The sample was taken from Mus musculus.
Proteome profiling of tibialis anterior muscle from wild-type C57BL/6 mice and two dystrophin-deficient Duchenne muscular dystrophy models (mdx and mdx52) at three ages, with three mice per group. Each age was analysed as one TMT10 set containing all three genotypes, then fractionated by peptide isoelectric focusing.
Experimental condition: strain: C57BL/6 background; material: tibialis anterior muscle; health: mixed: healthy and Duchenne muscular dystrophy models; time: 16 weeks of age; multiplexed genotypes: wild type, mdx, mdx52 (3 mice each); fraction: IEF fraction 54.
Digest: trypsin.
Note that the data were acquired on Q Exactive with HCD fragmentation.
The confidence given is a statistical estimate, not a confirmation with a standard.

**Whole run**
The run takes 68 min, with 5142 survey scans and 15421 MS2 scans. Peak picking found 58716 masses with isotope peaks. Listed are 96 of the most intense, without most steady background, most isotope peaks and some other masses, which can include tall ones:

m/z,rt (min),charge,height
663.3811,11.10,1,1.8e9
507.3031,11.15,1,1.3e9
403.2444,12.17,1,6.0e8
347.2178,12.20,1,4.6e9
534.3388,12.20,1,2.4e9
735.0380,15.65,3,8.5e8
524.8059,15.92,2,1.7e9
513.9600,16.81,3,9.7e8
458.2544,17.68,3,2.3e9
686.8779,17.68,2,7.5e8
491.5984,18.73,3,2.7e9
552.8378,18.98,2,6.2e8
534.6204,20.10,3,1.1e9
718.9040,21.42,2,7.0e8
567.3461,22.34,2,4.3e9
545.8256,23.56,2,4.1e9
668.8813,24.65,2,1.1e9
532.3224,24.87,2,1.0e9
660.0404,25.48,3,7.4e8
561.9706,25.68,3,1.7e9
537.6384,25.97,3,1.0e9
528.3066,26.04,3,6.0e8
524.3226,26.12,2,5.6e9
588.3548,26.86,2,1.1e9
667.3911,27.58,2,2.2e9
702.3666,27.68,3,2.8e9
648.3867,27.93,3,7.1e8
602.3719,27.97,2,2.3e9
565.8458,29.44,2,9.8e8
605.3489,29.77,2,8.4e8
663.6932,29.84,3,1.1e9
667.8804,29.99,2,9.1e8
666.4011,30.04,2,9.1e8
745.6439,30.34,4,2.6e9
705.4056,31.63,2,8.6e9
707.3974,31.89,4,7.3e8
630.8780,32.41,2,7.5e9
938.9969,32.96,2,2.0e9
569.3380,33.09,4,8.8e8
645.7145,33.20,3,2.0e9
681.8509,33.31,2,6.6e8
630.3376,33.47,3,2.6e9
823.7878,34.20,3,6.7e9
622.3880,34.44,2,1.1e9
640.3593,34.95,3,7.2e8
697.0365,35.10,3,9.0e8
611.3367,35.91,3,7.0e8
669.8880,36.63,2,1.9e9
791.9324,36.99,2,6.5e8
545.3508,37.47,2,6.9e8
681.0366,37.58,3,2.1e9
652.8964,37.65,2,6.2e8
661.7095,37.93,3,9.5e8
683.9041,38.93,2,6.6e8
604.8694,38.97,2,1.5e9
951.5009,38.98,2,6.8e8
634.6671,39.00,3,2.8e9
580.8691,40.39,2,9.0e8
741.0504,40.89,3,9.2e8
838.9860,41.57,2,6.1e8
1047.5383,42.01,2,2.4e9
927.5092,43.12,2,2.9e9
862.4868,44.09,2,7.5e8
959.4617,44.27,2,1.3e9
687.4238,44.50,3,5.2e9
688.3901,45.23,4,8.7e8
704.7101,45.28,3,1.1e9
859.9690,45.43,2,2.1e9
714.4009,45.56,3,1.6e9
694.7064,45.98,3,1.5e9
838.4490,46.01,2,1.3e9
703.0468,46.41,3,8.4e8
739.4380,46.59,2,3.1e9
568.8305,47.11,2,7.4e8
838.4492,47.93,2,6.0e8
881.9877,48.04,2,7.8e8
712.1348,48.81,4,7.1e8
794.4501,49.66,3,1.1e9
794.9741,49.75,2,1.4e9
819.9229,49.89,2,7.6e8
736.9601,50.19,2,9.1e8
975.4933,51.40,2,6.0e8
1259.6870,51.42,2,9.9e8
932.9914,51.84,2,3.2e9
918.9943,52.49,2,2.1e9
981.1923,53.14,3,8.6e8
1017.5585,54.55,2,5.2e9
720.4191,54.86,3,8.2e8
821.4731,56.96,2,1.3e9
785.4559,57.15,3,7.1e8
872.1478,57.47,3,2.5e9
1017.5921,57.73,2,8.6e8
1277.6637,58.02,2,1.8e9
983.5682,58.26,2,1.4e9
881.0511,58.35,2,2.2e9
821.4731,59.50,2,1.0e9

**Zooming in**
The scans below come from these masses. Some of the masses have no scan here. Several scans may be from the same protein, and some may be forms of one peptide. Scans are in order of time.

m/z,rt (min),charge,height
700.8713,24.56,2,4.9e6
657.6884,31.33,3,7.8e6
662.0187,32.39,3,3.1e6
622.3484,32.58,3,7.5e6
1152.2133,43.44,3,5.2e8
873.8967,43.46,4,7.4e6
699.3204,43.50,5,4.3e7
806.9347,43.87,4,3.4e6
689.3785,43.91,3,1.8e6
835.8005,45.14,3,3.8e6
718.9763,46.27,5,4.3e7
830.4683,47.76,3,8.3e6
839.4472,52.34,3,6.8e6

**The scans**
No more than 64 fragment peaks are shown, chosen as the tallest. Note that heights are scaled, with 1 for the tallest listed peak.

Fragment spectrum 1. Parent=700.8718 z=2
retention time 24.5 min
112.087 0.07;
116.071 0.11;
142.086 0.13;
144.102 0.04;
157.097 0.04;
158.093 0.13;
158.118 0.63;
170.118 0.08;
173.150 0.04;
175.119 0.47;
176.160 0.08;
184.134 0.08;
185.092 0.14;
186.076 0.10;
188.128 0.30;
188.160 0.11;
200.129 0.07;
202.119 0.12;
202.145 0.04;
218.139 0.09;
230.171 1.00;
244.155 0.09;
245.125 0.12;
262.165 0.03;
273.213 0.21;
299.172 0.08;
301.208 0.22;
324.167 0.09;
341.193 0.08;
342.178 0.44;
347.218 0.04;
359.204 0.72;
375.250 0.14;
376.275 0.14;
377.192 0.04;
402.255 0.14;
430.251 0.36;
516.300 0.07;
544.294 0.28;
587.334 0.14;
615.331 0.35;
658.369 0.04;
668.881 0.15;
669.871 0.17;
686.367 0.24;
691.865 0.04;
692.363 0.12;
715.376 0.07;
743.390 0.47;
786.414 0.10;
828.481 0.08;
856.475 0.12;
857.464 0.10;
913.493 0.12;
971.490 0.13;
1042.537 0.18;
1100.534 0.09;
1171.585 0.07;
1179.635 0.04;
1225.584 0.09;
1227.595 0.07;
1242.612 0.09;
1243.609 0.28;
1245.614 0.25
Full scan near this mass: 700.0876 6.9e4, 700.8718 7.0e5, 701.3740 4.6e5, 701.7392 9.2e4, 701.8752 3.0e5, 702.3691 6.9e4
Best match: [TMT6plex]-AENAAGIGEPSR
Est. probability: 0.99
Could also be: none in contention
From: Titin (Ttn, A2ASS6)
Fragment ions:
112.087 0.07 (immonium R-NH3);
116.071 0.11 (unassigned);
142.086 0.13 (unassigned);
144.102 0.04 (unassigned);
157.097 0.04 (internal PS-CO);
158.093 0.13 (y1-NH3);
158.118 0.63 (unassigned);
170.118 0.08 (unassigned);
173.150 0.04 (unassigned);
175.119 0.47 (y1);
176.160 0.08 (unassigned);
184.134 0.08 (unassigned);
185.092 0.14 (internal PS);
186.076 0.10 (unassigned);
188.128 0.30 (unassigned);
188.160 0.11 (unassigned);
200.129 0.07 (unassigned);
202.119 0.12 (unassigned);
202.145 0.04 (unassigned);
218.139 0.09 (unassigned);
230.171 1.00 (tag ion);
244.155 0.09 (unassigned);
245.125 0.12 (y2-NH3);
262.165 0.03 (unassigned);
273.213 0.21 (a1);
299.172 0.08 (internal AGIG);
301.208 0.22 (b1);
324.167 0.09 (unassigned);
341.193 0.08 (y3-H2O);
342.178 0.44 (y3-NH3);
347.218 0.04 (unassigned);
359.204 0.72 (y3);
375.250 0.14 (unassigned);
376.275 0.14 (unassigned);
377.192 0.04 (unassigned);
402.255 0.14 (a2);
430.251 0.36 (b2);
516.300 0.07 (a3);
544.294 0.28 (b3);
587.334 0.14 (a4);
615.331 0.35 (b4);
658.369 0.04 (a5);
668.881 0.15 (unassigned);
669.871 0.17 (unassigned);
686.367 0.24 (b5);
691.865 0.04 (precursor-H2O(2+));
692.363 0.12 (precursor-NH3(2+));
715.376 0.07 (y7);
743.390 0.47 (b6);
786.414 0.10 (y8);
828.481 0.08 (a7);
856.475 0.12 (b7);
857.464 0.10 (unassigned);
913.493 0.12 (b8);
971.490 0.13 (y10);
1042.537 0.18 (b9);
1100.534 0.09 (y11);
1171.585 0.07 (unassigned);
1179.635 0.04 (unassigned);
1225.584 0.09 (unassigned);
1227.595 0.07 (unassigned);
1242.612 0.09 (unassigned);
1243.609 0.28 (unassigned);
1245.614 0.25 (unassigned)

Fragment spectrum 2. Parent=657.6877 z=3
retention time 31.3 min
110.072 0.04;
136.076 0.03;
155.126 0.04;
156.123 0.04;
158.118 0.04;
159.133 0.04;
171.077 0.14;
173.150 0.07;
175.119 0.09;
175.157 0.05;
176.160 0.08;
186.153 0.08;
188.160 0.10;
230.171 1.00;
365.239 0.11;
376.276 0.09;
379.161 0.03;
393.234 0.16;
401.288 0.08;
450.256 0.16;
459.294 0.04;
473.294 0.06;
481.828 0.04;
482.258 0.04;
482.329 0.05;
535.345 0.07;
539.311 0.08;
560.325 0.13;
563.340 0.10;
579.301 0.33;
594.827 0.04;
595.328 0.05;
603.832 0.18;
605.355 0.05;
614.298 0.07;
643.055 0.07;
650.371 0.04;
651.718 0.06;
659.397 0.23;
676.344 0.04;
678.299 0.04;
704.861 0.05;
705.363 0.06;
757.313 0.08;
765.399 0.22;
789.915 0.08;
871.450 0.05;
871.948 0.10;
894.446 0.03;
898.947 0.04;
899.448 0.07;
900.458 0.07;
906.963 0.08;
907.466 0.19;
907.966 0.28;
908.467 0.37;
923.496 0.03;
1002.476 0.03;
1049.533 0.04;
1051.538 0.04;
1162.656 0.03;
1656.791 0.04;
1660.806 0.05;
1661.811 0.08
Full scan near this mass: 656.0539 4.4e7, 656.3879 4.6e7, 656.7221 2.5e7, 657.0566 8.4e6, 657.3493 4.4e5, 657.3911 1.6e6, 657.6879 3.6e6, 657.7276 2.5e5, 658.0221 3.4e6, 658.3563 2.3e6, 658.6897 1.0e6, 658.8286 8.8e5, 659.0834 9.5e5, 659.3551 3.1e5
Best match: [TMT6plex]-YGISDEC[Carbamidomethyl]K[TMT6plex]SD[Dehydrated]K[TMT6plex]
Est. probability: 0.85
Could also be: none in contention
From: Titin (Ttn, A2ASS6)
Fragment ions:
110.072 0.04 (unassigned);
136.076 0.03 (immonium Y);
155.126 0.04 (unassigned);
156.123 0.04 (unassigned);
158.118 0.04 (unassigned);
159.133 0.04 (unassigned);
171.077 0.14 (unassigned);
173.150 0.07 (unassigned);
175.119 0.09 (unassigned);
175.157 0.05 (unassigned);
176.160 0.08 (unassigned);
186.153 0.08 (unassigned);
188.160 0.10 (unassigned);
230.171 1.00 (tag ion);
365.239 0.11 (a1);
376.276 0.09 (y1);
379.161 0.03 (unassigned);
393.234 0.16 (b1);
401.288 0.08 (unassigned);
450.256 0.16 (b2);
459.294 0.04 (y4(2+));
473.294 0.06 (y2);
481.828 0.04 (unassigned);
482.258 0.04 (unassigned);
482.329 0.05 (unassigned);
535.345 0.07 (a3);
539.311 0.08 (y5(2+));
560.325 0.13 (y3);
563.340 0.10 (b3);
579.301 0.33 (unassigned);
594.827 0.04 (y6-H2O(2+));
595.328 0.05 (y6-H2O(2+) isotope);
603.832 0.18 (y6(2+));
605.355 0.05 (unassigned);
614.298 0.07 (unassigned);
643.055 0.07 (unassigned);
650.371 0.04 (b4);
651.718 0.06 (unassigned);
659.397 0.23 (unassigned);
676.344 0.04 (unassigned);
678.299 0.04 (unassigned);
704.861 0.05 (y8(2+));
705.363 0.06 (y8(2+) isotope);
757.313 0.08 (unassigned);
765.399 0.22 (b5);
789.915 0.08 (y10(2+));
871.450 0.05 (unassigned);
871.948 0.10 (unassigned);
894.446 0.03 (b6);
898.947 0.04 (unassigned);
899.448 0.07 (unassigned);
900.458 0.07 (unassigned);
906.963 0.08 (unassigned);
907.466 0.19 (unassigned);
907.966 0.28 (unassigned);
908.467 0.37 (unassigned);
923.496 0.03 (unassigned);
1002.476 0.03 (unassigned);
1049.533 0.04 (unassigned);
1051.538 0.04 (unassigned);
1162.656 0.03 (unassigned);
1656.791 0.04 (unassigned);
1660.806 0.05 (unassigned);
1661.811 0.08 (unassigned)

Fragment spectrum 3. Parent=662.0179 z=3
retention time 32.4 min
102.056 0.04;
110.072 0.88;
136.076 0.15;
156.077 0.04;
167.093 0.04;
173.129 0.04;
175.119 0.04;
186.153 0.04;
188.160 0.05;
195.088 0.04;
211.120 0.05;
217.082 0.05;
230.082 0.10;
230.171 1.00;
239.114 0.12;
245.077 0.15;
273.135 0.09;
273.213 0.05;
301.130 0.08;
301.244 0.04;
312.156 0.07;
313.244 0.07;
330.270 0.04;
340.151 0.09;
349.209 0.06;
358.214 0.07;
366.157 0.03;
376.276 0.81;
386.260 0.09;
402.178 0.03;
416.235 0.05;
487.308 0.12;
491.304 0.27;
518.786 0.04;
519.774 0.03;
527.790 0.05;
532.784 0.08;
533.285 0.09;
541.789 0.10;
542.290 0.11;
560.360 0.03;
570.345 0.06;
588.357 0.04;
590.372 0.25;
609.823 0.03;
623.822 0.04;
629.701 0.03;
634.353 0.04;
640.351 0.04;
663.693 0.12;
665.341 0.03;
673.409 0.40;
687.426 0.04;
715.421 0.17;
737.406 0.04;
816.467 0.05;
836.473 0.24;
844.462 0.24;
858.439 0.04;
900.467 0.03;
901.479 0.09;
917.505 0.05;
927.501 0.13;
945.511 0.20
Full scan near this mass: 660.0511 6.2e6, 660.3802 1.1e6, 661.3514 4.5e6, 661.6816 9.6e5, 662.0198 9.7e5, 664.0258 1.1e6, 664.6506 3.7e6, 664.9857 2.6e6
Best match: [TMT6plex]-GSIK[Succinyl]ETHYM[Oxidation]VDK[TMT6plex] selected as M+2
Est. probability: 0.90
Could also be: none in contention
From: Titin (Ttn, A2ASS6)
Fragment ions:
102.056 0.04 (immonium E);
110.072 0.88 (immonium H);
136.076 0.15 (immonium Y);
156.077 0.04 (unassigned);
167.093 0.04 (unassigned);
173.129 0.04 (unassigned);
175.119 0.04 (unassigned);
186.153 0.04 (unassigned);
188.160 0.05 (unassigned);
195.088 0.04 (unassigned);
211.120 0.05 (internal TH-CO);
217.082 0.05 (unassigned);
230.082 0.10 (unassigned);
230.171 1.00 (tag ion);
239.114 0.12 (internal TH);
245.077 0.15 (unassigned);
273.135 0.09 (internal HY-CO);
273.213 0.05 (unassigned);
301.130 0.08 (internal HY);
301.244 0.04 (unassigned);
312.156 0.07 (unassigned);
313.244 0.07 (unassigned);
330.270 0.04 (unassigned);
340.151 0.09 (unassigned);
349.209 0.06 (b4-H2O(2+));
358.214 0.07 (b4(2+));
366.157 0.03 (unassigned);
376.276 0.81 (y1);
386.260 0.09 (unassigned);
402.178 0.03 (internal THY);
416.235 0.05 (unassigned);
487.308 0.12 (b3);
491.304 0.27 (y2);
518.786 0.04 (unassigned);
519.774 0.03 (unassigned);
527.790 0.05 (unassigned);
532.784 0.08 (b7-H2O(2+));
533.285 0.09 (b7-H2O(2+) isotope);
541.789 0.10 (b7(2+));
542.290 0.11 (b7(2+) isotope);
560.360 0.03 (unassigned);
570.345 0.06 (unassigned);
588.357 0.04 (unassigned);
590.372 0.25 (y3);
609.823 0.03 (unassigned);
623.822 0.04 (unassigned);
629.701 0.03 (unassigned);
634.353 0.04 (unassigned);
640.351 0.04 (unassigned);
663.693 0.12 (unassigned);
665.341 0.03 (unassigned);
673.409 0.40 (y4-CH4SO);
687.426 0.04 (a4);
715.421 0.17 (b4);
737.406 0.04 (y4);
816.467 0.05 (a5);
836.473 0.24 (y5-CH4SO);
844.462 0.24 (b5);
858.439 0.04 (unassigned);
900.467 0.03 (y5);
901.479 0.09 (unassigned);
917.505 0.05 (unassigned);
927.501 0.13 (b6-H2O);
945.511 0.20 (b6)

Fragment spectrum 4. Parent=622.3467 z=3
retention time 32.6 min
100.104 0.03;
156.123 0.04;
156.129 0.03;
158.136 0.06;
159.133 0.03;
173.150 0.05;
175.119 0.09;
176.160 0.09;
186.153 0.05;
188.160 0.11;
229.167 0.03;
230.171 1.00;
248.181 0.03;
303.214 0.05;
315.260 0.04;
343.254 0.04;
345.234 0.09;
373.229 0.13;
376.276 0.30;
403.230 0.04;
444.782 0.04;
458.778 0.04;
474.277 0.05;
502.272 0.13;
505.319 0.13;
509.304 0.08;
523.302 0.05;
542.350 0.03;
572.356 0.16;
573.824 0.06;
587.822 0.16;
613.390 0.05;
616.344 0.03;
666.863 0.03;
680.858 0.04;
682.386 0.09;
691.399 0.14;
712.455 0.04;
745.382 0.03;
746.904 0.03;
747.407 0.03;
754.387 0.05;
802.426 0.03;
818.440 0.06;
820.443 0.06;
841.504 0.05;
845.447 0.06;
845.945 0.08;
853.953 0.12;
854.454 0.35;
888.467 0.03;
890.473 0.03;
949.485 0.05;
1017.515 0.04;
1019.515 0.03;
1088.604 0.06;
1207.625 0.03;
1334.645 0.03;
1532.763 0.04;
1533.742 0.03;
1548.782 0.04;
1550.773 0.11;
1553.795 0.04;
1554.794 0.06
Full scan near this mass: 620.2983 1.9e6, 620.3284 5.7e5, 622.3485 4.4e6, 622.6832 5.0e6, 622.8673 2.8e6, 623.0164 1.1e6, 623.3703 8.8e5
Best match: [TMT6plex]-E[Methyl]EGK[TMT6plex]EEWEK[TMT6plex]
Est. probability: 0.90
Could also be: none in contention
From: Titin (Ttn, A2ASS6)
Fragment ions:
100.104 0.03 (unassigned);
156.123 0.04 (unassigned);
156.129 0.03 (unassigned);
158.136 0.06 (unassigned);
159.133 0.03 (unassigned);
173.150 0.05 (unassigned);
175.119 0.09 (unassigned);
176.160 0.09 (unassigned);
186.153 0.05 (unassigned);
188.160 0.11 (unassigned);
229.167 0.03 (unassigned);
230.171 1.00 (tag ion);
248.181 0.03 (unassigned);
303.214 0.05 (unassigned);
315.260 0.04 (unassigned);
343.254 0.04 (unassigned);
345.234 0.09 (a1);
373.229 0.13 (b1);
376.276 0.30 (y1);
403.230 0.04 (unassigned);
444.782 0.04 (unassigned);
458.778 0.04 (b4(2+));
474.277 0.05 (a2);
502.272 0.13 (b2);
505.319 0.13 (y2);
509.304 0.08 (unassigned);
523.302 0.05 (b5(2+));
542.350 0.03 (unassigned);
572.356 0.16 (unassigned);
573.824 0.06 (unassigned);
587.822 0.16 (b6(2+));
613.390 0.05 (unassigned);
616.344 0.03 (precursor-H2O(3+));
666.863 0.03 (unassigned);
680.858 0.04 (b7(2+));
682.386 0.09 (y7(2+));
691.399 0.14 (y3);
712.455 0.04 (unassigned);
745.382 0.03 (b8(2+));
746.904 0.03 (y8(2+));
747.407 0.03 (y8(2+) isotope);
754.387 0.05 (unassigned);
802.426 0.03 (y4-H2O);
818.440 0.06 (unassigned);
820.443 0.06 (y4);
841.504 0.05 (unassigned);
845.447 0.06 (unassigned);
845.945 0.08 (unassigned);
853.953 0.12 (unassigned);
854.454 0.35 (unassigned);
888.467 0.03 (unassigned);
890.473 0.03 (unassigned);
949.485 0.05 (y5);
1017.515 0.04 (unassigned);
1019.515 0.03 (unassigned);
1088.604 0.06 (unassigned);
1207.625 0.03 (unassigned);
1334.645 0.03 (unassigned);
1532.763 0.04 (unassigned);
1533.742 0.03 (unassigned);
1548.782 0.04 (unassigned);
1550.773 0.11 (unassigned);
1553.795 0.04 (unassigned);
1554.794 0.06 (unassigned)

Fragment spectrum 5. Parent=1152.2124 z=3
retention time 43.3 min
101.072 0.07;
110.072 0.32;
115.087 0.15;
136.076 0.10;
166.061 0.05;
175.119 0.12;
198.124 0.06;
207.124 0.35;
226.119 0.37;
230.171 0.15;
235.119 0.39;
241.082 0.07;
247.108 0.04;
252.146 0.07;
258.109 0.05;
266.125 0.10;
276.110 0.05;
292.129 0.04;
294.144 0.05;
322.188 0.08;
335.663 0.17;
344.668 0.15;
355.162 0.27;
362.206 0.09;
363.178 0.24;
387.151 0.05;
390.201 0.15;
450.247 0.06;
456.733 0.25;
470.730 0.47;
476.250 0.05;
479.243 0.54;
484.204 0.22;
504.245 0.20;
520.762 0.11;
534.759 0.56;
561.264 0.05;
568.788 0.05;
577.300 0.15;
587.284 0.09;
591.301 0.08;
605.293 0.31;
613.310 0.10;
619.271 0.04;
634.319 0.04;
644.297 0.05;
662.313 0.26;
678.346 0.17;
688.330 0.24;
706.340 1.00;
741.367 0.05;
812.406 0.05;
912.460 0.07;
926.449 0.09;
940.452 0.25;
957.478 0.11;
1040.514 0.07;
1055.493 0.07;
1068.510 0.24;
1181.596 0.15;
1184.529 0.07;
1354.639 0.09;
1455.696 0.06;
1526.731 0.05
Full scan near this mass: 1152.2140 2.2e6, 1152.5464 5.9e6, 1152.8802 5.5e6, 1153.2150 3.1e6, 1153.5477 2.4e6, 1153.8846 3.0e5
Best match: [TMT6plex]-C[Carbamidomethyl]NTTPHQIPQEEYTATGLEENAQYQFR
Est. probability: 0.99
Could also be: none in contention
From: Titin (Ttn, A2ASS6)
Fragment ions:
101.072 0.07 (immonium Q);
110.072 0.32 (immonium H);
115.087 0.15 (unassigned);
136.076 0.10 (immonium Y);
166.061 0.05 (unassigned);
175.119 0.12 (y1);
198.124 0.06 (internal PQ-CO);
207.124 0.35 (internal PH-CO);
226.119 0.37 (internal PQ);
230.171 0.15 (tag ion);
235.119 0.39 (internal PH);
241.082 0.07 (unassigned);
247.108 0.04 (unassigned);
252.146 0.07 (unassigned);
258.109 0.05 (internal QE);
266.125 0.10 (internal HQ);
276.110 0.05 (unassigned);
292.129 0.04 (internal QY);
294.144 0.05 (unassigned);
322.188 0.08 (y2);
335.663 0.17 (unassigned);
344.668 0.15 (unassigned);
355.162 0.27 (internal PQE);
362.206 0.09 (a1);
363.178 0.24 (internal PHQ);
387.151 0.05 (internal QEE);
390.201 0.15 (b1);
450.247 0.06 (y3);
456.733 0.25 (unassigned);
470.730 0.47 (b6(2+));
476.250 0.05 (a2);
479.243 0.54 (unassigned);
484.204 0.22 (internal PQEE);
504.245 0.20 (b2);
520.762 0.11 (unassigned);
534.759 0.56 (b7(2+));
561.264 0.05 (unassigned);
568.788 0.05 (unassigned);
577.300 0.15 (a3);
587.284 0.09 (b3-H2O);
591.301 0.08 (b8(2+));
605.293 0.31 (b3);
613.310 0.10 (y4);
619.271 0.04 (unassigned);
634.319 0.04 (unassigned);
644.297 0.05 (unassigned);
662.313 0.26 (unassigned);
678.346 0.17 (a4);
688.330 0.24 (b4-H2O);
706.340 1.00 (b4);
741.367 0.05 (y5);
812.406 0.05 (y6);
912.460 0.07 (a6);
926.449 0.09 (y7);
940.452 0.25 (b6);
957.478 0.11 (unassigned);
1040.514 0.07 (a7);
1055.493 0.07 (y8);
1068.510 0.24 (b7);
1181.596 0.15 (b8);
1184.529 0.07 (y9);
1354.639 0.09 (y11);
1455.696 0.06 (y12);
1526.731 0.05 (y13)

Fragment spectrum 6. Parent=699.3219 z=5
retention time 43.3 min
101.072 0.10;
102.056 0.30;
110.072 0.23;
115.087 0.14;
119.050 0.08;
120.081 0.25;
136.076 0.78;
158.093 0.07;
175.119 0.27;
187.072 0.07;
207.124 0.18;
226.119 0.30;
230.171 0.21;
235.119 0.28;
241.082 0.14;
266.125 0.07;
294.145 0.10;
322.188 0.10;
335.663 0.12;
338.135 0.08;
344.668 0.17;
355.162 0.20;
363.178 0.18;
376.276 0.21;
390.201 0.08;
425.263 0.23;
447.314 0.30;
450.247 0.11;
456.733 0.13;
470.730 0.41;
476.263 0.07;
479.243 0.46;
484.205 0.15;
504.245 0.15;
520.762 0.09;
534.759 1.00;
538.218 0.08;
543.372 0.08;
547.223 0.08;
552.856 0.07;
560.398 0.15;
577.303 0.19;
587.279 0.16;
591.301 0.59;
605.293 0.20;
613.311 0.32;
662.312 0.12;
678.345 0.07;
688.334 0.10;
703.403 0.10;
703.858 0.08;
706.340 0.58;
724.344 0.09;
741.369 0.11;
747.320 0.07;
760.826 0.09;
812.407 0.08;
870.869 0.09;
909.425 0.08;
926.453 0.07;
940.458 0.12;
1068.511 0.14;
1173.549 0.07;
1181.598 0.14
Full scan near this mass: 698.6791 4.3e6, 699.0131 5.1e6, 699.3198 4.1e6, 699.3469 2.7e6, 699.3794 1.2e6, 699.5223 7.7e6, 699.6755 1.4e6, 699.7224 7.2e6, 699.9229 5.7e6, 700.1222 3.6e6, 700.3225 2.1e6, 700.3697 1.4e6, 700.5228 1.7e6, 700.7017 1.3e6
Relative to scan 5, the neutral mass is about 37.96 Da heavier. The peaks in common include that scan's b8(2+), y1, y2, y3, y4, y5, y6 and y7.
Best match: [TMT6plex]-C[Carbamidomethyl]NTTPHQIPQEEYTATGLEENAQYQFR with a potassium ion in place of a proton (+37.956 Da); the site is not settled
Est. probability: 0.90
Could also be: none in contention
From: Titin (Ttn, A2ASS6)
Fragment ions:
101.072 0.10 (immonium Q);
102.056 0.30 (immonium E);
110.072 0.23 (immonium H);
115.087 0.14 (unassigned);
119.050 0.08 (unassigned);
120.081 0.25 (immonium F);
136.076 0.78 (immonium Y);
158.093 0.07 (y1-NH3);
175.119 0.27 (y1);
187.072 0.07 (unassigned);
207.124 0.18 (internal PH-CO);
226.119 0.30 (internal PQ);
230.171 0.21 (tag ion);
235.119 0.28 (internal PH);
241.082 0.14 (unassigned);
266.125 0.07 (internal HQ);
294.145 0.10 (unassigned);
322.188 0.10 (y2);
335.663 0.12 (unassigned);
338.135 0.08 (unassigned);
344.668 0.17 (unassigned);
355.162 0.20 (internal PQE);
363.178 0.18 (internal PHQ);
376.276 0.21 (unassigned);
390.201 0.08 (b1);
425.263 0.23 (unassigned);
447.314 0.30 (unassigned);
450.247 0.11 (y3);
456.733 0.13 (unassigned);
470.730 0.41 (b6(2+));
476.263 0.07 (internal PHQI);
479.243 0.46 (unassigned);
484.205 0.15 (internal PQEE);
504.245 0.15 (b2);
520.762 0.09 (unassigned);
534.759 1.00 (b7(2+));
538.218 0.08 (y8-H2O(2+));
543.372 0.08 (unassigned);
547.223 0.08 (y8(2+));
552.856 0.07 (unassigned);
560.398 0.15 (unassigned);
577.303 0.19 (a3);
587.279 0.16 (b3-H2O);
591.301 0.59 (b8(2+));
605.293 0.20 (b3);
613.311 0.32 (y4);
662.312 0.12 (unassigned);
678.345 0.07 (a4);
688.334 0.10 (b4-H2O);
703.403 0.10 (unassigned);
703.858 0.08 (b10(2+));
706.340 0.58 (b4);
724.344 0.09 (y5-NH3);
741.369 0.11 (y5);
747.320 0.07 (y12(2+));
760.826 0.09 (unassigned);
812.407 0.08 (y6);
870.869 0.09 (unassigned);
909.425 0.08 (y7-NH3);
926.453 0.07 (y7);
940.458 0.12 (b6);
1068.511 0.14 (b7);
1173.549 0.07 (unassigned);
1181.598 0.14 (b8)

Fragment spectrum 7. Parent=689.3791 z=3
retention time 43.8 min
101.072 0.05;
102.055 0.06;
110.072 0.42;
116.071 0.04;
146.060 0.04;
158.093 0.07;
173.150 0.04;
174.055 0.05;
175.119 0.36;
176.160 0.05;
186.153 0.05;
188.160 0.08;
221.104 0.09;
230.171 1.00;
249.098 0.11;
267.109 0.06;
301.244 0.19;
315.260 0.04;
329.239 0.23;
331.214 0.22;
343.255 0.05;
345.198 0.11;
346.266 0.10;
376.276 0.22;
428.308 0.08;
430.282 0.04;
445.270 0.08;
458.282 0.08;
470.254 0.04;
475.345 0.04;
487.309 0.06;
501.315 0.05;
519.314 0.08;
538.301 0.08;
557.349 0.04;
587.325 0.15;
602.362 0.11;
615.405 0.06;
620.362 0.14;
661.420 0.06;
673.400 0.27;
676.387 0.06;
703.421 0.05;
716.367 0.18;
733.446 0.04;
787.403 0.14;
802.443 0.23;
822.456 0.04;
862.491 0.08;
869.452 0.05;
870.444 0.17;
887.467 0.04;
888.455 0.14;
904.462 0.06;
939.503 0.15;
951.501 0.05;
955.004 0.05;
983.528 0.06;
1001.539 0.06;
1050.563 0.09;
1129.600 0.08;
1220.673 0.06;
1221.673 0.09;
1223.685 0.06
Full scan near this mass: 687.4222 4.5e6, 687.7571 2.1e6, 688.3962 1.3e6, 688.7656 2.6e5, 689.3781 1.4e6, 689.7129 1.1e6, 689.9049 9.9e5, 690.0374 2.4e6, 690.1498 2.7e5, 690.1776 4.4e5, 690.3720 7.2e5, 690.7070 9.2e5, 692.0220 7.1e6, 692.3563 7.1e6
Best match: [TMT6plex]-VW[Trp->Kynurenin]TIEEGELDK[TMT6plex]ER
Est. probability: 0.90
Could also be: none in contention
From: Titin (Ttn, A2ASS6)
Fragment ions:
101.072 0.05 (unassigned);
102.055 0.06 (immonium E);
110.072 0.42 (unassigned);
116.071 0.04 (unassigned);
146.060 0.04 (unassigned);
158.093 0.07 (y1-NH3);
173.150 0.04 (unassigned);
174.055 0.05 (unassigned);
175.119 0.36 (y1);
176.160 0.05 (unassigned);
186.153 0.05 (unassigned);
188.160 0.08 (unassigned);
221.104 0.09 (unassigned);
230.171 1.00 (tag ion);
249.098 0.11 (unassigned);
267.109 0.06 (unassigned);
301.244 0.19 (a1);
315.260 0.04 (unassigned);
329.239 0.23 (b1);
331.214 0.22 (y3(2+));
343.255 0.05 (unassigned);
345.198 0.11 (unassigned);
346.266 0.10 (unassigned);
376.276 0.22 (unassigned);
428.308 0.08 (unassigned);
430.282 0.04 (unassigned);
445.270 0.08 (y5(2+));
458.282 0.08 (unassigned);
470.254 0.04 (unassigned);
475.345 0.04 (unassigned);
487.309 0.06 (unassigned);
501.315 0.05 (unassigned);
519.314 0.08 (b2);
538.301 0.08 (y7(2+));
557.349 0.04 (unassigned);
587.325 0.15 (unassigned);
602.362 0.11 (unassigned);
615.405 0.06 (unassigned);
620.362 0.14 (b3);
661.420 0.06 (y3);
673.400 0.27 (unassigned);
676.387 0.06 (unassigned);
703.421 0.05 (unassigned);
716.367 0.18 (unassigned);
733.446 0.04 (b4);
787.403 0.14 (unassigned);
802.443 0.23 (unassigned);
822.456 0.04 (unassigned);
862.491 0.08 (b5);
869.452 0.05 (y12(2+));
870.444 0.17 (unassigned);
887.467 0.04 (unassigned);
888.455 0.14 (unassigned);
904.462 0.06 (unassigned);
939.503 0.15 (unassigned);
951.501 0.05 (unassigned);
955.004 0.05 (unassigned);
983.528 0.06 (unassigned);
1001.539 0.06 (unassigned);
1050.563 0.09 (unassigned);
1129.600 0.08 (unassigned);
1220.673 0.06 (unassigned);
1221.673 0.09 (unassigned);
1223.685 0.06 (unassigned)

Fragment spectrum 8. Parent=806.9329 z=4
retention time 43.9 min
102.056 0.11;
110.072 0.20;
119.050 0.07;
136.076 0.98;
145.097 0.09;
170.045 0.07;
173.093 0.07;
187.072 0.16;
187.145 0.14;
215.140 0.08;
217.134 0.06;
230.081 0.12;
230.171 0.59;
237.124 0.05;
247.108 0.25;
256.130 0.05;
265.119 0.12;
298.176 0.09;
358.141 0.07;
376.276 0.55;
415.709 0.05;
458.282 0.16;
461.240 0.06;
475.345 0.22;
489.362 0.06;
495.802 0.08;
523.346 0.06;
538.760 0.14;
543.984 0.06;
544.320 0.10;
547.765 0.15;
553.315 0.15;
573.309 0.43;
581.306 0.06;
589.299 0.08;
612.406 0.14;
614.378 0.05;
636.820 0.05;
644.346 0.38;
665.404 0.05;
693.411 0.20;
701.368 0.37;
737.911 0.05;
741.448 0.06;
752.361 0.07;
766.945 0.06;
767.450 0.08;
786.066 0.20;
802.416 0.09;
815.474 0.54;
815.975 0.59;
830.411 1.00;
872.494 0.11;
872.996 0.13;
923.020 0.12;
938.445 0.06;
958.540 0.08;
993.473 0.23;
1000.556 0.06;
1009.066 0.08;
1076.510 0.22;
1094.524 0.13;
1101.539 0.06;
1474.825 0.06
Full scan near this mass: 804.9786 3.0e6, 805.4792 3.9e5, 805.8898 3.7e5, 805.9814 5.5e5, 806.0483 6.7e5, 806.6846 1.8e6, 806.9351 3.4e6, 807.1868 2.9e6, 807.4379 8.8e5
Best match: [TMT6plex]-K[Succinyl]DAGEYTITATNPFGTK[TMT6plex]EEHVK[TMT6plex] selected as M+1
Est. probability: 0.90
Could also be: none in contention
From: Titin (Ttn, A2ASS6)
Fragment ions:
102.056 0.11 (immonium E);
110.072 0.20 (immonium H);
119.050 0.07 (unassigned);
136.076 0.98 (immonium Y);
145.097 0.09 (internal TA-CO);
170.045 0.07 (unassigned);
173.093 0.07 (internal TA);
187.072 0.16 (internal DA);
187.145 0.14 (internal TI-CO);
215.140 0.08 (internal TI);
217.134 0.06 (unassigned);
230.081 0.12 (unassigned);
230.171 0.59 (tag ion);
237.124 0.05 (internal YT-CO);
247.108 0.25 (internal YT-H2O);
256.130 0.05 (unassigned);
265.119 0.12 (internal YT);
298.176 0.09 (unassigned);
358.141 0.07 (unassigned);
376.276 0.55 (y1);
415.709 0.05 (b5(2+));
458.282 0.16 (b1);
461.240 0.06 (unassigned);
475.345 0.22 (y2);
489.362 0.06 (unassigned);
495.802 0.08 (unassigned);
523.346 0.06 (unassigned);
538.760 0.14 (b7-H2O(2+));
543.984 0.06 (y10(3+));
544.320 0.10 (y10(3+) isotope);
547.765 0.15 (b7(2+));
553.315 0.15 (unassigned);
573.309 0.43 (b2);
581.306 0.06 (unassigned);
589.299 0.08 (unassigned);
612.406 0.14 (y3);
614.378 0.05 (y6(2+));
636.820 0.05 (unassigned);
644.346 0.38 (b3);
665.404 0.05 (unassigned);
693.411 0.20 (y8(2+));
701.368 0.37 (b4);
737.911 0.05 (unassigned);
741.448 0.06 (y4);
752.361 0.07 (unassigned);
766.945 0.06 (y9(2+));
767.450 0.08 (y9(2+) isotope);
786.066 0.20 (unassigned);
802.416 0.09 (a5);
815.474 0.54 (y10(2+));
815.975 0.59 (y10(2+) isotope);
830.411 1.00 (b5);
872.494 0.11 (y11(2+));
872.996 0.13 (y11(2+) isotope);
923.020 0.12 (y12(2+));
938.445 0.06 (unassigned);
958.540 0.08 (y13(2+));
993.473 0.23 (b6);
1000.556 0.06 (y14-NH3(2+));
1009.066 0.08 (y14(2+));
1076.510 0.22 (b7-H2O);
1094.524 0.13 (b7);
1101.539 0.06 (unassigned);
1474.825 0.06 (unassigned)

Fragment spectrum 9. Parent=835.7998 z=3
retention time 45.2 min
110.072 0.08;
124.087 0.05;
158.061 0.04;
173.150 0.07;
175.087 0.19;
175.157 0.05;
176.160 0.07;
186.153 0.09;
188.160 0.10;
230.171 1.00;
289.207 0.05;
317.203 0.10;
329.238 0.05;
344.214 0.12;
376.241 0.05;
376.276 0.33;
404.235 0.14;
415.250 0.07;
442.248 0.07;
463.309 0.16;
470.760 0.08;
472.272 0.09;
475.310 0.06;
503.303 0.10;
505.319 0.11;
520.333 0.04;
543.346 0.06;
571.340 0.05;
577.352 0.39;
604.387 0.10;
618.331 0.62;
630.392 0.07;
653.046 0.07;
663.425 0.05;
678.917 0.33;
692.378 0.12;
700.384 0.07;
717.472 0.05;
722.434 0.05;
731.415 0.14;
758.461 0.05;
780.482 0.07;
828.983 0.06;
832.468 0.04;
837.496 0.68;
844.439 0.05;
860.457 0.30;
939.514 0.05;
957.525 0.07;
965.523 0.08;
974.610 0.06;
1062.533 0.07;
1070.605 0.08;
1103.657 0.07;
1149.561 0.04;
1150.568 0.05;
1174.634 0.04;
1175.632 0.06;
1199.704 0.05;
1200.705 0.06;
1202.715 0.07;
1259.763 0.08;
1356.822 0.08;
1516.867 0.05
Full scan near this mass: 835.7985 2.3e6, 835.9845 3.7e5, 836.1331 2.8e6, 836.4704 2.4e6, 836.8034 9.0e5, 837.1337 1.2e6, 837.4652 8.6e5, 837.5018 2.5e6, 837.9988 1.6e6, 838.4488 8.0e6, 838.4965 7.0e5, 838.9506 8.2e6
Best match: [TMT6plex]-SSVDLEW[Oxidation]SPPLK[TMT6plex]DGGSK[TMT6plex]
Est. probability: 0.90
Could also be: none in contention
From: Titin (Ttn, A2ASS6)
Fragment ions:
110.072 0.08 (unassigned);
124.087 0.05 (unassigned);
158.061 0.04 (unassigned);
173.150 0.07 (unassigned);
175.087 0.19 (unassigned);
175.157 0.05 (unassigned);
176.160 0.07 (unassigned);
186.153 0.09 (unassigned);
188.160 0.10 (unassigned);
230.171 1.00 (tag ion);
289.207 0.05 (a1);
317.203 0.10 (b1);
329.238 0.05 (unassigned);
344.214 0.12 (unassigned);
376.241 0.05 (a2);
376.276 0.33 (y1);
404.235 0.14 (b2);
415.250 0.07 (unassigned);
442.248 0.07 (unassigned);
463.309 0.16 (y2);
470.760 0.08 (unassigned);
472.272 0.09 (unassigned);
475.310 0.06 (a3);
503.303 0.10 (b3);
505.319 0.11 (unassigned);
520.333 0.04 (y3);
543.346 0.06 (unassigned);
571.340 0.05 (unassigned);
577.352 0.39 (y4);
604.387 0.10 (unassigned);
618.331 0.62 (b4);
630.392 0.07 (y8(2+));
653.046 0.07 (unassigned);
663.425 0.05 (unassigned);
678.917 0.33 (y9(2+));
692.378 0.12 (y5);
700.384 0.07 (unassigned);
717.472 0.05 (unassigned);
722.434 0.05 (y10(2+));
731.415 0.14 (b5);
758.461 0.05 (unassigned);
780.482 0.07 (internal PPLK[TMT6plex]D);
828.983 0.06 (unassigned);
832.468 0.04 (a6);
837.496 0.68 (unassigned);
844.439 0.05 (unassigned);
860.457 0.30 (b6);
939.514 0.05 (unassigned);
957.525 0.07 (unassigned);
965.523 0.08 (unassigned);
974.610 0.06 (unassigned);
1062.533 0.07 (b7);
1070.605 0.08 (unassigned);
1103.657 0.07 (unassigned);
1149.561 0.04 (b8);
1150.568 0.05 (b8 isotope);
1174.634 0.04 (unassigned);
1175.632 0.06 (unassigned);
1199.704 0.05 (unassigned);
1200.705 0.06 (unassigned);
1202.715 0.07 (unassigned);
1259.763 0.08 (y8);
1356.822 0.08 (y9);
1516.867 0.05 (unassigned)

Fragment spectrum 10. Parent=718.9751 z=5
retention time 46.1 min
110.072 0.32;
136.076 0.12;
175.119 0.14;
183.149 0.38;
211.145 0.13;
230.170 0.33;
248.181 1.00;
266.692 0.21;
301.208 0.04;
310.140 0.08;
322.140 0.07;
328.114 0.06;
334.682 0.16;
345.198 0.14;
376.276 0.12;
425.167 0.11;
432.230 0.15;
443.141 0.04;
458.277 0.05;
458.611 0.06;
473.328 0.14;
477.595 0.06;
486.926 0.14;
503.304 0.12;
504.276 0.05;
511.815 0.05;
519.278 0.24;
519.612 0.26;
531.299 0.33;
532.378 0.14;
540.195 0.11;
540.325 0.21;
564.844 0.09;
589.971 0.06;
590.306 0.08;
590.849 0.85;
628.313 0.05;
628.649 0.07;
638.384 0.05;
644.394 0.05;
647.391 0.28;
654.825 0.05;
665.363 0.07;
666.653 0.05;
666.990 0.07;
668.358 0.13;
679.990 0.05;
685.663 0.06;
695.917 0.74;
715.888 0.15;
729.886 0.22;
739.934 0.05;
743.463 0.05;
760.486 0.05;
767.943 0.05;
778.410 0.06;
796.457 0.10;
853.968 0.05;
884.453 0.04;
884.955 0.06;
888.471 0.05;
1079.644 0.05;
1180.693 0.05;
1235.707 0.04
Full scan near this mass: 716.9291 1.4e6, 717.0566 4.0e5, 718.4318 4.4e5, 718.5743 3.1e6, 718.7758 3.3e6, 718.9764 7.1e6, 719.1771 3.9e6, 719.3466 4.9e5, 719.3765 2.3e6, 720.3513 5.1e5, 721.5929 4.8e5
Best match: [TMT6plex]-DSC[Carbamidomethyl]YLTWK[Succinyl]EPLDDGGSVVTNYVVERK[TMT6plex] selected as M+2
Est. probability: 0.35
Could also be: none in contention
From: Titin (Ttn, A2ASS6), if the peptide is right
Fragment ions:
110.072 0.32 (unassigned);
136.076 0.12 (immonium Y);
175.119 0.14 (unassigned);
183.149 0.38 (unassigned);
211.145 0.13 (unassigned);
230.170 0.33 (tag ion);
248.181 1.00 (unassigned);
266.692 0.21 (y2(2+));
301.208 0.04 (unassigned);
310.140 0.08 (unassigned);
322.140 0.07 (unassigned);
328.114 0.06 (unassigned);
334.682 0.16 (unassigned);
345.198 0.14 (b1);
376.276 0.12 (y1);
425.167 0.11 (unassigned);
432.230 0.15 (b2);
443.141 0.04 (unassigned);
458.277 0.05 (unassigned);
458.611 0.06 (unassigned);
473.328 0.14 (unassigned);
477.595 0.06 (unassigned);
486.926 0.14 (unassigned);
503.304 0.12 (y6-NH3(2+));
504.276 0.05 (unassigned);
511.815 0.05 (y6(2+));
519.278 0.24 (unassigned);
519.612 0.26 (unassigned);
531.299 0.33 (unassigned);
532.378 0.14 (y2);
540.195 0.11 (unassigned);
540.325 0.21 (unassigned);
564.844 0.09 (unassigned);
589.971 0.06 (unassigned);
590.306 0.08 (unassigned);
590.849 0.85 (unassigned);
628.313 0.05 (unassigned);
628.649 0.07 (unassigned);
638.384 0.05 (unassigned);
644.394 0.05 (y3-NH3);
647.391 0.28 (unassigned);
654.825 0.05 (unassigned);
665.363 0.07 (unassigned);
666.653 0.05 (unassigned);
666.990 0.07 (unassigned);
668.358 0.13 (unassigned);
679.990 0.05 (unassigned);
685.663 0.06 (unassigned);
695.917 0.74 (unassigned);
715.888 0.15 (unassigned);
729.886 0.22 (unassigned);
739.934 0.05 (unassigned);
743.463 0.05 (y4-NH3);
760.486 0.05 (y4);
767.943 0.05 (unassigned);
778.410 0.06 (unassigned);
796.457 0.10 (unassigned);
853.968 0.05 (unassigned);
884.453 0.04 (unassigned);
884.955 0.06 (unassigned);
888.471 0.05 (unassigned);
1079.644 0.05 (unassigned);
1180.693 0.05 (unassigned);
1235.707 0.04 (unassigned)

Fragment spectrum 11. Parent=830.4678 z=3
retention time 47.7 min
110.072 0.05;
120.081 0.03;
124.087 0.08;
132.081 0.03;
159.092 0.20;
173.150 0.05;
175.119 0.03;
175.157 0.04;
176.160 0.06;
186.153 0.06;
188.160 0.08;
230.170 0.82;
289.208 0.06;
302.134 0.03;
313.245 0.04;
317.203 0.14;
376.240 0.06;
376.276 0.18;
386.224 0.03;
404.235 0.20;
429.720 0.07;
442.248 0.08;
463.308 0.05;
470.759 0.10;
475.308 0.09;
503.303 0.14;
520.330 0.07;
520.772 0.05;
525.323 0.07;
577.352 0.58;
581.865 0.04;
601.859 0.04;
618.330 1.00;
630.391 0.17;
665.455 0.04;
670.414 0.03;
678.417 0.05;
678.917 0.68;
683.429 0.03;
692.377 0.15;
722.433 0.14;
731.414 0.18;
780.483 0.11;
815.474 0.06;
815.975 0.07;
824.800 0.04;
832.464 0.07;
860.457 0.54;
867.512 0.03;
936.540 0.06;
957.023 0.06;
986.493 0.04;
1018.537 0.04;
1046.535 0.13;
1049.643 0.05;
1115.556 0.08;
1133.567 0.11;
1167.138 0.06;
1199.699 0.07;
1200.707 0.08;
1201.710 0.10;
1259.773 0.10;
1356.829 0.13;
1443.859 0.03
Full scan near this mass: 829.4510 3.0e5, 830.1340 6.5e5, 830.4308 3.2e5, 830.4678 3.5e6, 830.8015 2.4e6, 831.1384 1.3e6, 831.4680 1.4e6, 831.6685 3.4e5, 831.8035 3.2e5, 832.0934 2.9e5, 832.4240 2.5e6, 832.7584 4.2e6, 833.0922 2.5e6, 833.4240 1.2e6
Against scan 9, the neutral mass is about 16.00 Da lighter. Recurring here: scan 9's y3, y4, y5, y8, y8(2+), y9, y9(2+) and y10(2+). Moved by the same mass: that scan's b7 to 1046.54, b8 to 1133.57.
Best match: [TMT6plex]-SSVDLEWSPPLK[TMT6plex]DGGSK[TMT6plex]
Est. probability: 0.99
Could also be: none in contention
From: Titin (Ttn, A2ASS6)
Fragment ions:
110.072 0.05 (unassigned);
120.081 0.03 (unassigned);
124.087 0.08 (unassigned);
132.081 0.03 (unassigned);
159.092 0.20 (immonium W);
173.150 0.05 (unassigned);
175.119 0.03 (unassigned);
175.157 0.04 (unassigned);
176.160 0.06 (unassigned);
186.153 0.06 (unassigned);
188.160 0.08 (unassigned);
230.170 0.82 (tag ion);
289.208 0.06 (a1);
302.134 0.03 (internal SVD);
313.245 0.04 (unassigned);
317.203 0.14 (b1);
376.240 0.06 (a2);
376.276 0.18 (y1);
386.224 0.03 (b2-H2O);
404.235 0.20 (b2);
429.720 0.07 (unassigned);
442.248 0.08 (unassigned);
463.308 0.05 (y2);
470.759 0.10 (unassigned);
475.308 0.09 (a3);
503.303 0.14 (b3);
520.330 0.07 (y3);
520.772 0.05 (unassigned);
525.323 0.07 (y6(2+));
577.352 0.58 (y4);
581.865 0.04 (y7(2+));
601.859 0.04 (unassigned);
618.330 1.00 (b4);
630.391 0.17 (y8(2+));
665.455 0.04 (internal PPLK[TMT6plex]);
670.414 0.03 (unassigned);
678.417 0.05 (unassigned);
678.917 0.68 (y9(2+));
683.429 0.03 (internal PLK[TMT6plex]D);
692.377 0.15 (y5);
722.433 0.14 (y10(2+));
731.414 0.18 (b5);
780.483 0.11 (internal PPLK[TMT6plex]D);
815.474 0.06 (y11(2+));
815.975 0.07 (y11(2+) isotope);
824.800 0.04 (precursor-NH3(3+));
832.464 0.07 (a6);
860.457 0.54 (b6);
867.512 0.03 (unassigned);
936.540 0.06 (y13(2+));
957.023 0.06 (b13(2+));
986.493 0.04 (unassigned);
1018.537 0.04 (a7);
1046.535 0.13 (b7);
1049.643 0.05 (y6);
1115.556 0.08 (b8-H2O);
1133.567 0.11 (b8);
1167.138 0.06 (unassigned);
1199.699 0.07 (unassigned);
1200.707 0.08 (unassigned);
1201.710 0.10 (unassigned);
1259.773 0.10 (y8);
1356.829 0.13 (y9);
1443.859 0.03 (y10)

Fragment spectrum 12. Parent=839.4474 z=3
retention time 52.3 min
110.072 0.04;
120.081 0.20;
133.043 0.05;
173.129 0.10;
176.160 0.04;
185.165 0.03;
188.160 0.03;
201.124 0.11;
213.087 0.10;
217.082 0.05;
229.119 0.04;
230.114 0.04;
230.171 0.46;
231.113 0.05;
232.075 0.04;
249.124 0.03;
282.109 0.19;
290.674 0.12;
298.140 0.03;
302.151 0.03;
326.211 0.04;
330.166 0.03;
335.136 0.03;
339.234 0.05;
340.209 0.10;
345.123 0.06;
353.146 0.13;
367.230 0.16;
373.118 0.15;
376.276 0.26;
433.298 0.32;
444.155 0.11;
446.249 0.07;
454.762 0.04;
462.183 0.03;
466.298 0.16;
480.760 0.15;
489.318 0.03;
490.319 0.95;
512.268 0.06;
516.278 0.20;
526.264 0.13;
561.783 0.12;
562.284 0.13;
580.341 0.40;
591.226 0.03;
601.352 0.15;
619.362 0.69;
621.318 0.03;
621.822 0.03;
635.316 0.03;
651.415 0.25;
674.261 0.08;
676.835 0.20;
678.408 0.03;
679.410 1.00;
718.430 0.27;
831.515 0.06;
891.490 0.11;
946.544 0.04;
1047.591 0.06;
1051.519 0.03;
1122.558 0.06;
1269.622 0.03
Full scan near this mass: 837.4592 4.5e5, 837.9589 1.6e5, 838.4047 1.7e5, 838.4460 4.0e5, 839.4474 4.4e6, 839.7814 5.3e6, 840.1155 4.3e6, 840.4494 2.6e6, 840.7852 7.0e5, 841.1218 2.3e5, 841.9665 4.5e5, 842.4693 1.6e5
Best match: [TMT6plex]-HVNVPDC[Carbamidomethyl]AFTVTDLVEGGK[TMT6plex]
Est. probability: 0.99
Could also be: none in contention
From: Titin (Ttn, A2ASS6)
Fragment ions:
110.072 0.04 (immonium H);
120.081 0.20 (immonium F);
133.043 0.05 (immonium C(cam));
173.129 0.10 (internal TV-CO);
176.160 0.04 (unassigned);
185.165 0.03 (unassigned);
188.160 0.03 (unassigned);
201.124 0.11 (internal TV);
213.087 0.10 (internal PD);
217.082 0.05 (internal TD);
229.119 0.04 (internal DL);
230.114 0.04 (unassigned);
230.171 0.46 (tag ion);
231.113 0.05 (internal FT-H2O);
232.075 0.04 (internal C[Carbamidomethyl]A);
249.124 0.03 (internal FT);
282.109 0.19 (unassigned);
290.674 0.12 (b3(2+));
298.140 0.03 (unassigned);
302.151 0.03 (unassigned);
326.211 0.04 (unassigned);
330.166 0.03 (internal TDL);
335.136 0.03 (unassigned);
339.234 0.05 (a1);
340.209 0.10 (b4(2+));
345.123 0.06 (unassigned);
353.146 0.13 (unassigned);
367.230 0.16 (b1);
373.118 0.15 (internal PDC[Carbamidomethyl]);
376.276 0.26 (y1);
433.298 0.32 (y2);
444.155 0.11 (internal PDC[Carbamidomethyl]A);
446.249 0.07 (b6(2+));
454.762 0.04 (unassigned);
462.183 0.03 (unassigned);
466.298 0.16 (b2);
480.760 0.15 (unassigned);
489.318 0.03 (unassigned);
490.319 0.95 (y3);
512.268 0.06 (unassigned);
516.278 0.20 (unassigned);
526.264 0.13 (b7(2+));
561.783 0.12 (b8(2+));
562.284 0.13 (b8(2+) isotope);
580.341 0.40 (b3);
591.226 0.03 (internal PDC[Carbamidomethyl]AF);
601.352 0.15 (y4-H2O);
619.362 0.69 (y4);
621.318 0.03 (unassigned);
621.822 0.03 (unassigned);
635.316 0.03 (b9(2+));
651.415 0.25 (a4);
674.261 0.08 (unassigned);
676.835 0.20 (b10-H2O(2+));
678.408 0.03 (unassigned);
679.410 1.00 (b4);
718.430 0.27 (y5);
831.515 0.06 (y6);
891.490 0.11 (b6);
946.544 0.04 (y7);
1047.591 0.06 (y8);
1051.519 0.03 (b7);
1122.558 0.06 (b8);
1269.622 0.03 (b9)

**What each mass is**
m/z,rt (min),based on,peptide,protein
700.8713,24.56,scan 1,[TMT6plex]-AENAAGIGEPSR,Ttn
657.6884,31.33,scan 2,[TMT6plex]-YGISDEC[Carbamidomethyl]K[TMT6plex]SD[Dehydrated]K[TMT6plex],Ttn
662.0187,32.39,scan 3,[TMT6plex]-GSIK[Succinyl]ETHYM[Oxidation]VDK[TMT6plex] selected as M+2,Ttn
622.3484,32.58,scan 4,[TMT6plex]-E[Methyl]EGK[TMT6plex]EEWEK[TMT6plex],Ttn
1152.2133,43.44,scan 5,[TMT6plex]-C[Carbamidomethyl]NTTPHQIPQEEYTATGLEENAQYQFR,Ttn
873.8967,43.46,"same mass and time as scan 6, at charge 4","[TMT6plex]-C[Carbamidomethyl]NTTPHQIPQEEYTATGLEENAQYQFR and a potassium ion in place of a proton (+37.956 Da), position not fixed by the fragments",Ttn
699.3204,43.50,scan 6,[TMT6plex]-C[Carbamidomethyl]NTTPHQIPQEEYTATGLEENAQYQFR with a potassium ion in place of a proton (+37.956 Da) (unlocalised),Ttn
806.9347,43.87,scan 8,[TMT6plex]-K[Succinyl]DAGEYTITATNPFGTK[TMT6plex]EEHVK[TMT6plex] selected as M+1,Ttn
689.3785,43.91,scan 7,[TMT6plex]-VW[Trp->Kynurenin]TIEEGELDK[TMT6plex]ER,Ttn
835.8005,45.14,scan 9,[TMT6plex]-SSVDLEW[Oxidation]SPPLK[TMT6plex]DGGSK[TMT6plex],Ttn
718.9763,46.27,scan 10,[TMT6plex]-DSC[Carbamidomethyl]YLTWK[Succinyl]EPLDDGGSVVTNYVVERK[TMT6plex] selected as M+2 (only a guess),"Ttn, if the peptide is right"
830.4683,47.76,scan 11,[TMT6plex]-SSVDLEWSPPLK[TMT6plex]DGGSK[TMT6plex],Ttn
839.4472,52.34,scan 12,[TMT6plex]-HVNVPDC[Carbamidomethyl]AFTVTDLVEGGK[TMT6plex],Ttn

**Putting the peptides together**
- Scans 1, 2, 3, 4, 5, 6, 7, 8, 9, 11 and 12: 9 peptides of Titin (Ttn, A2ASS6). These scans cover residues 16445-16456, 16926-16938, 17368-17378, 18224-18240, 18250-18258, 19942-19953, 21028-21054, 22114-22132 and 22234-22255 of its 35213 residues. Scan 10 may belong here too.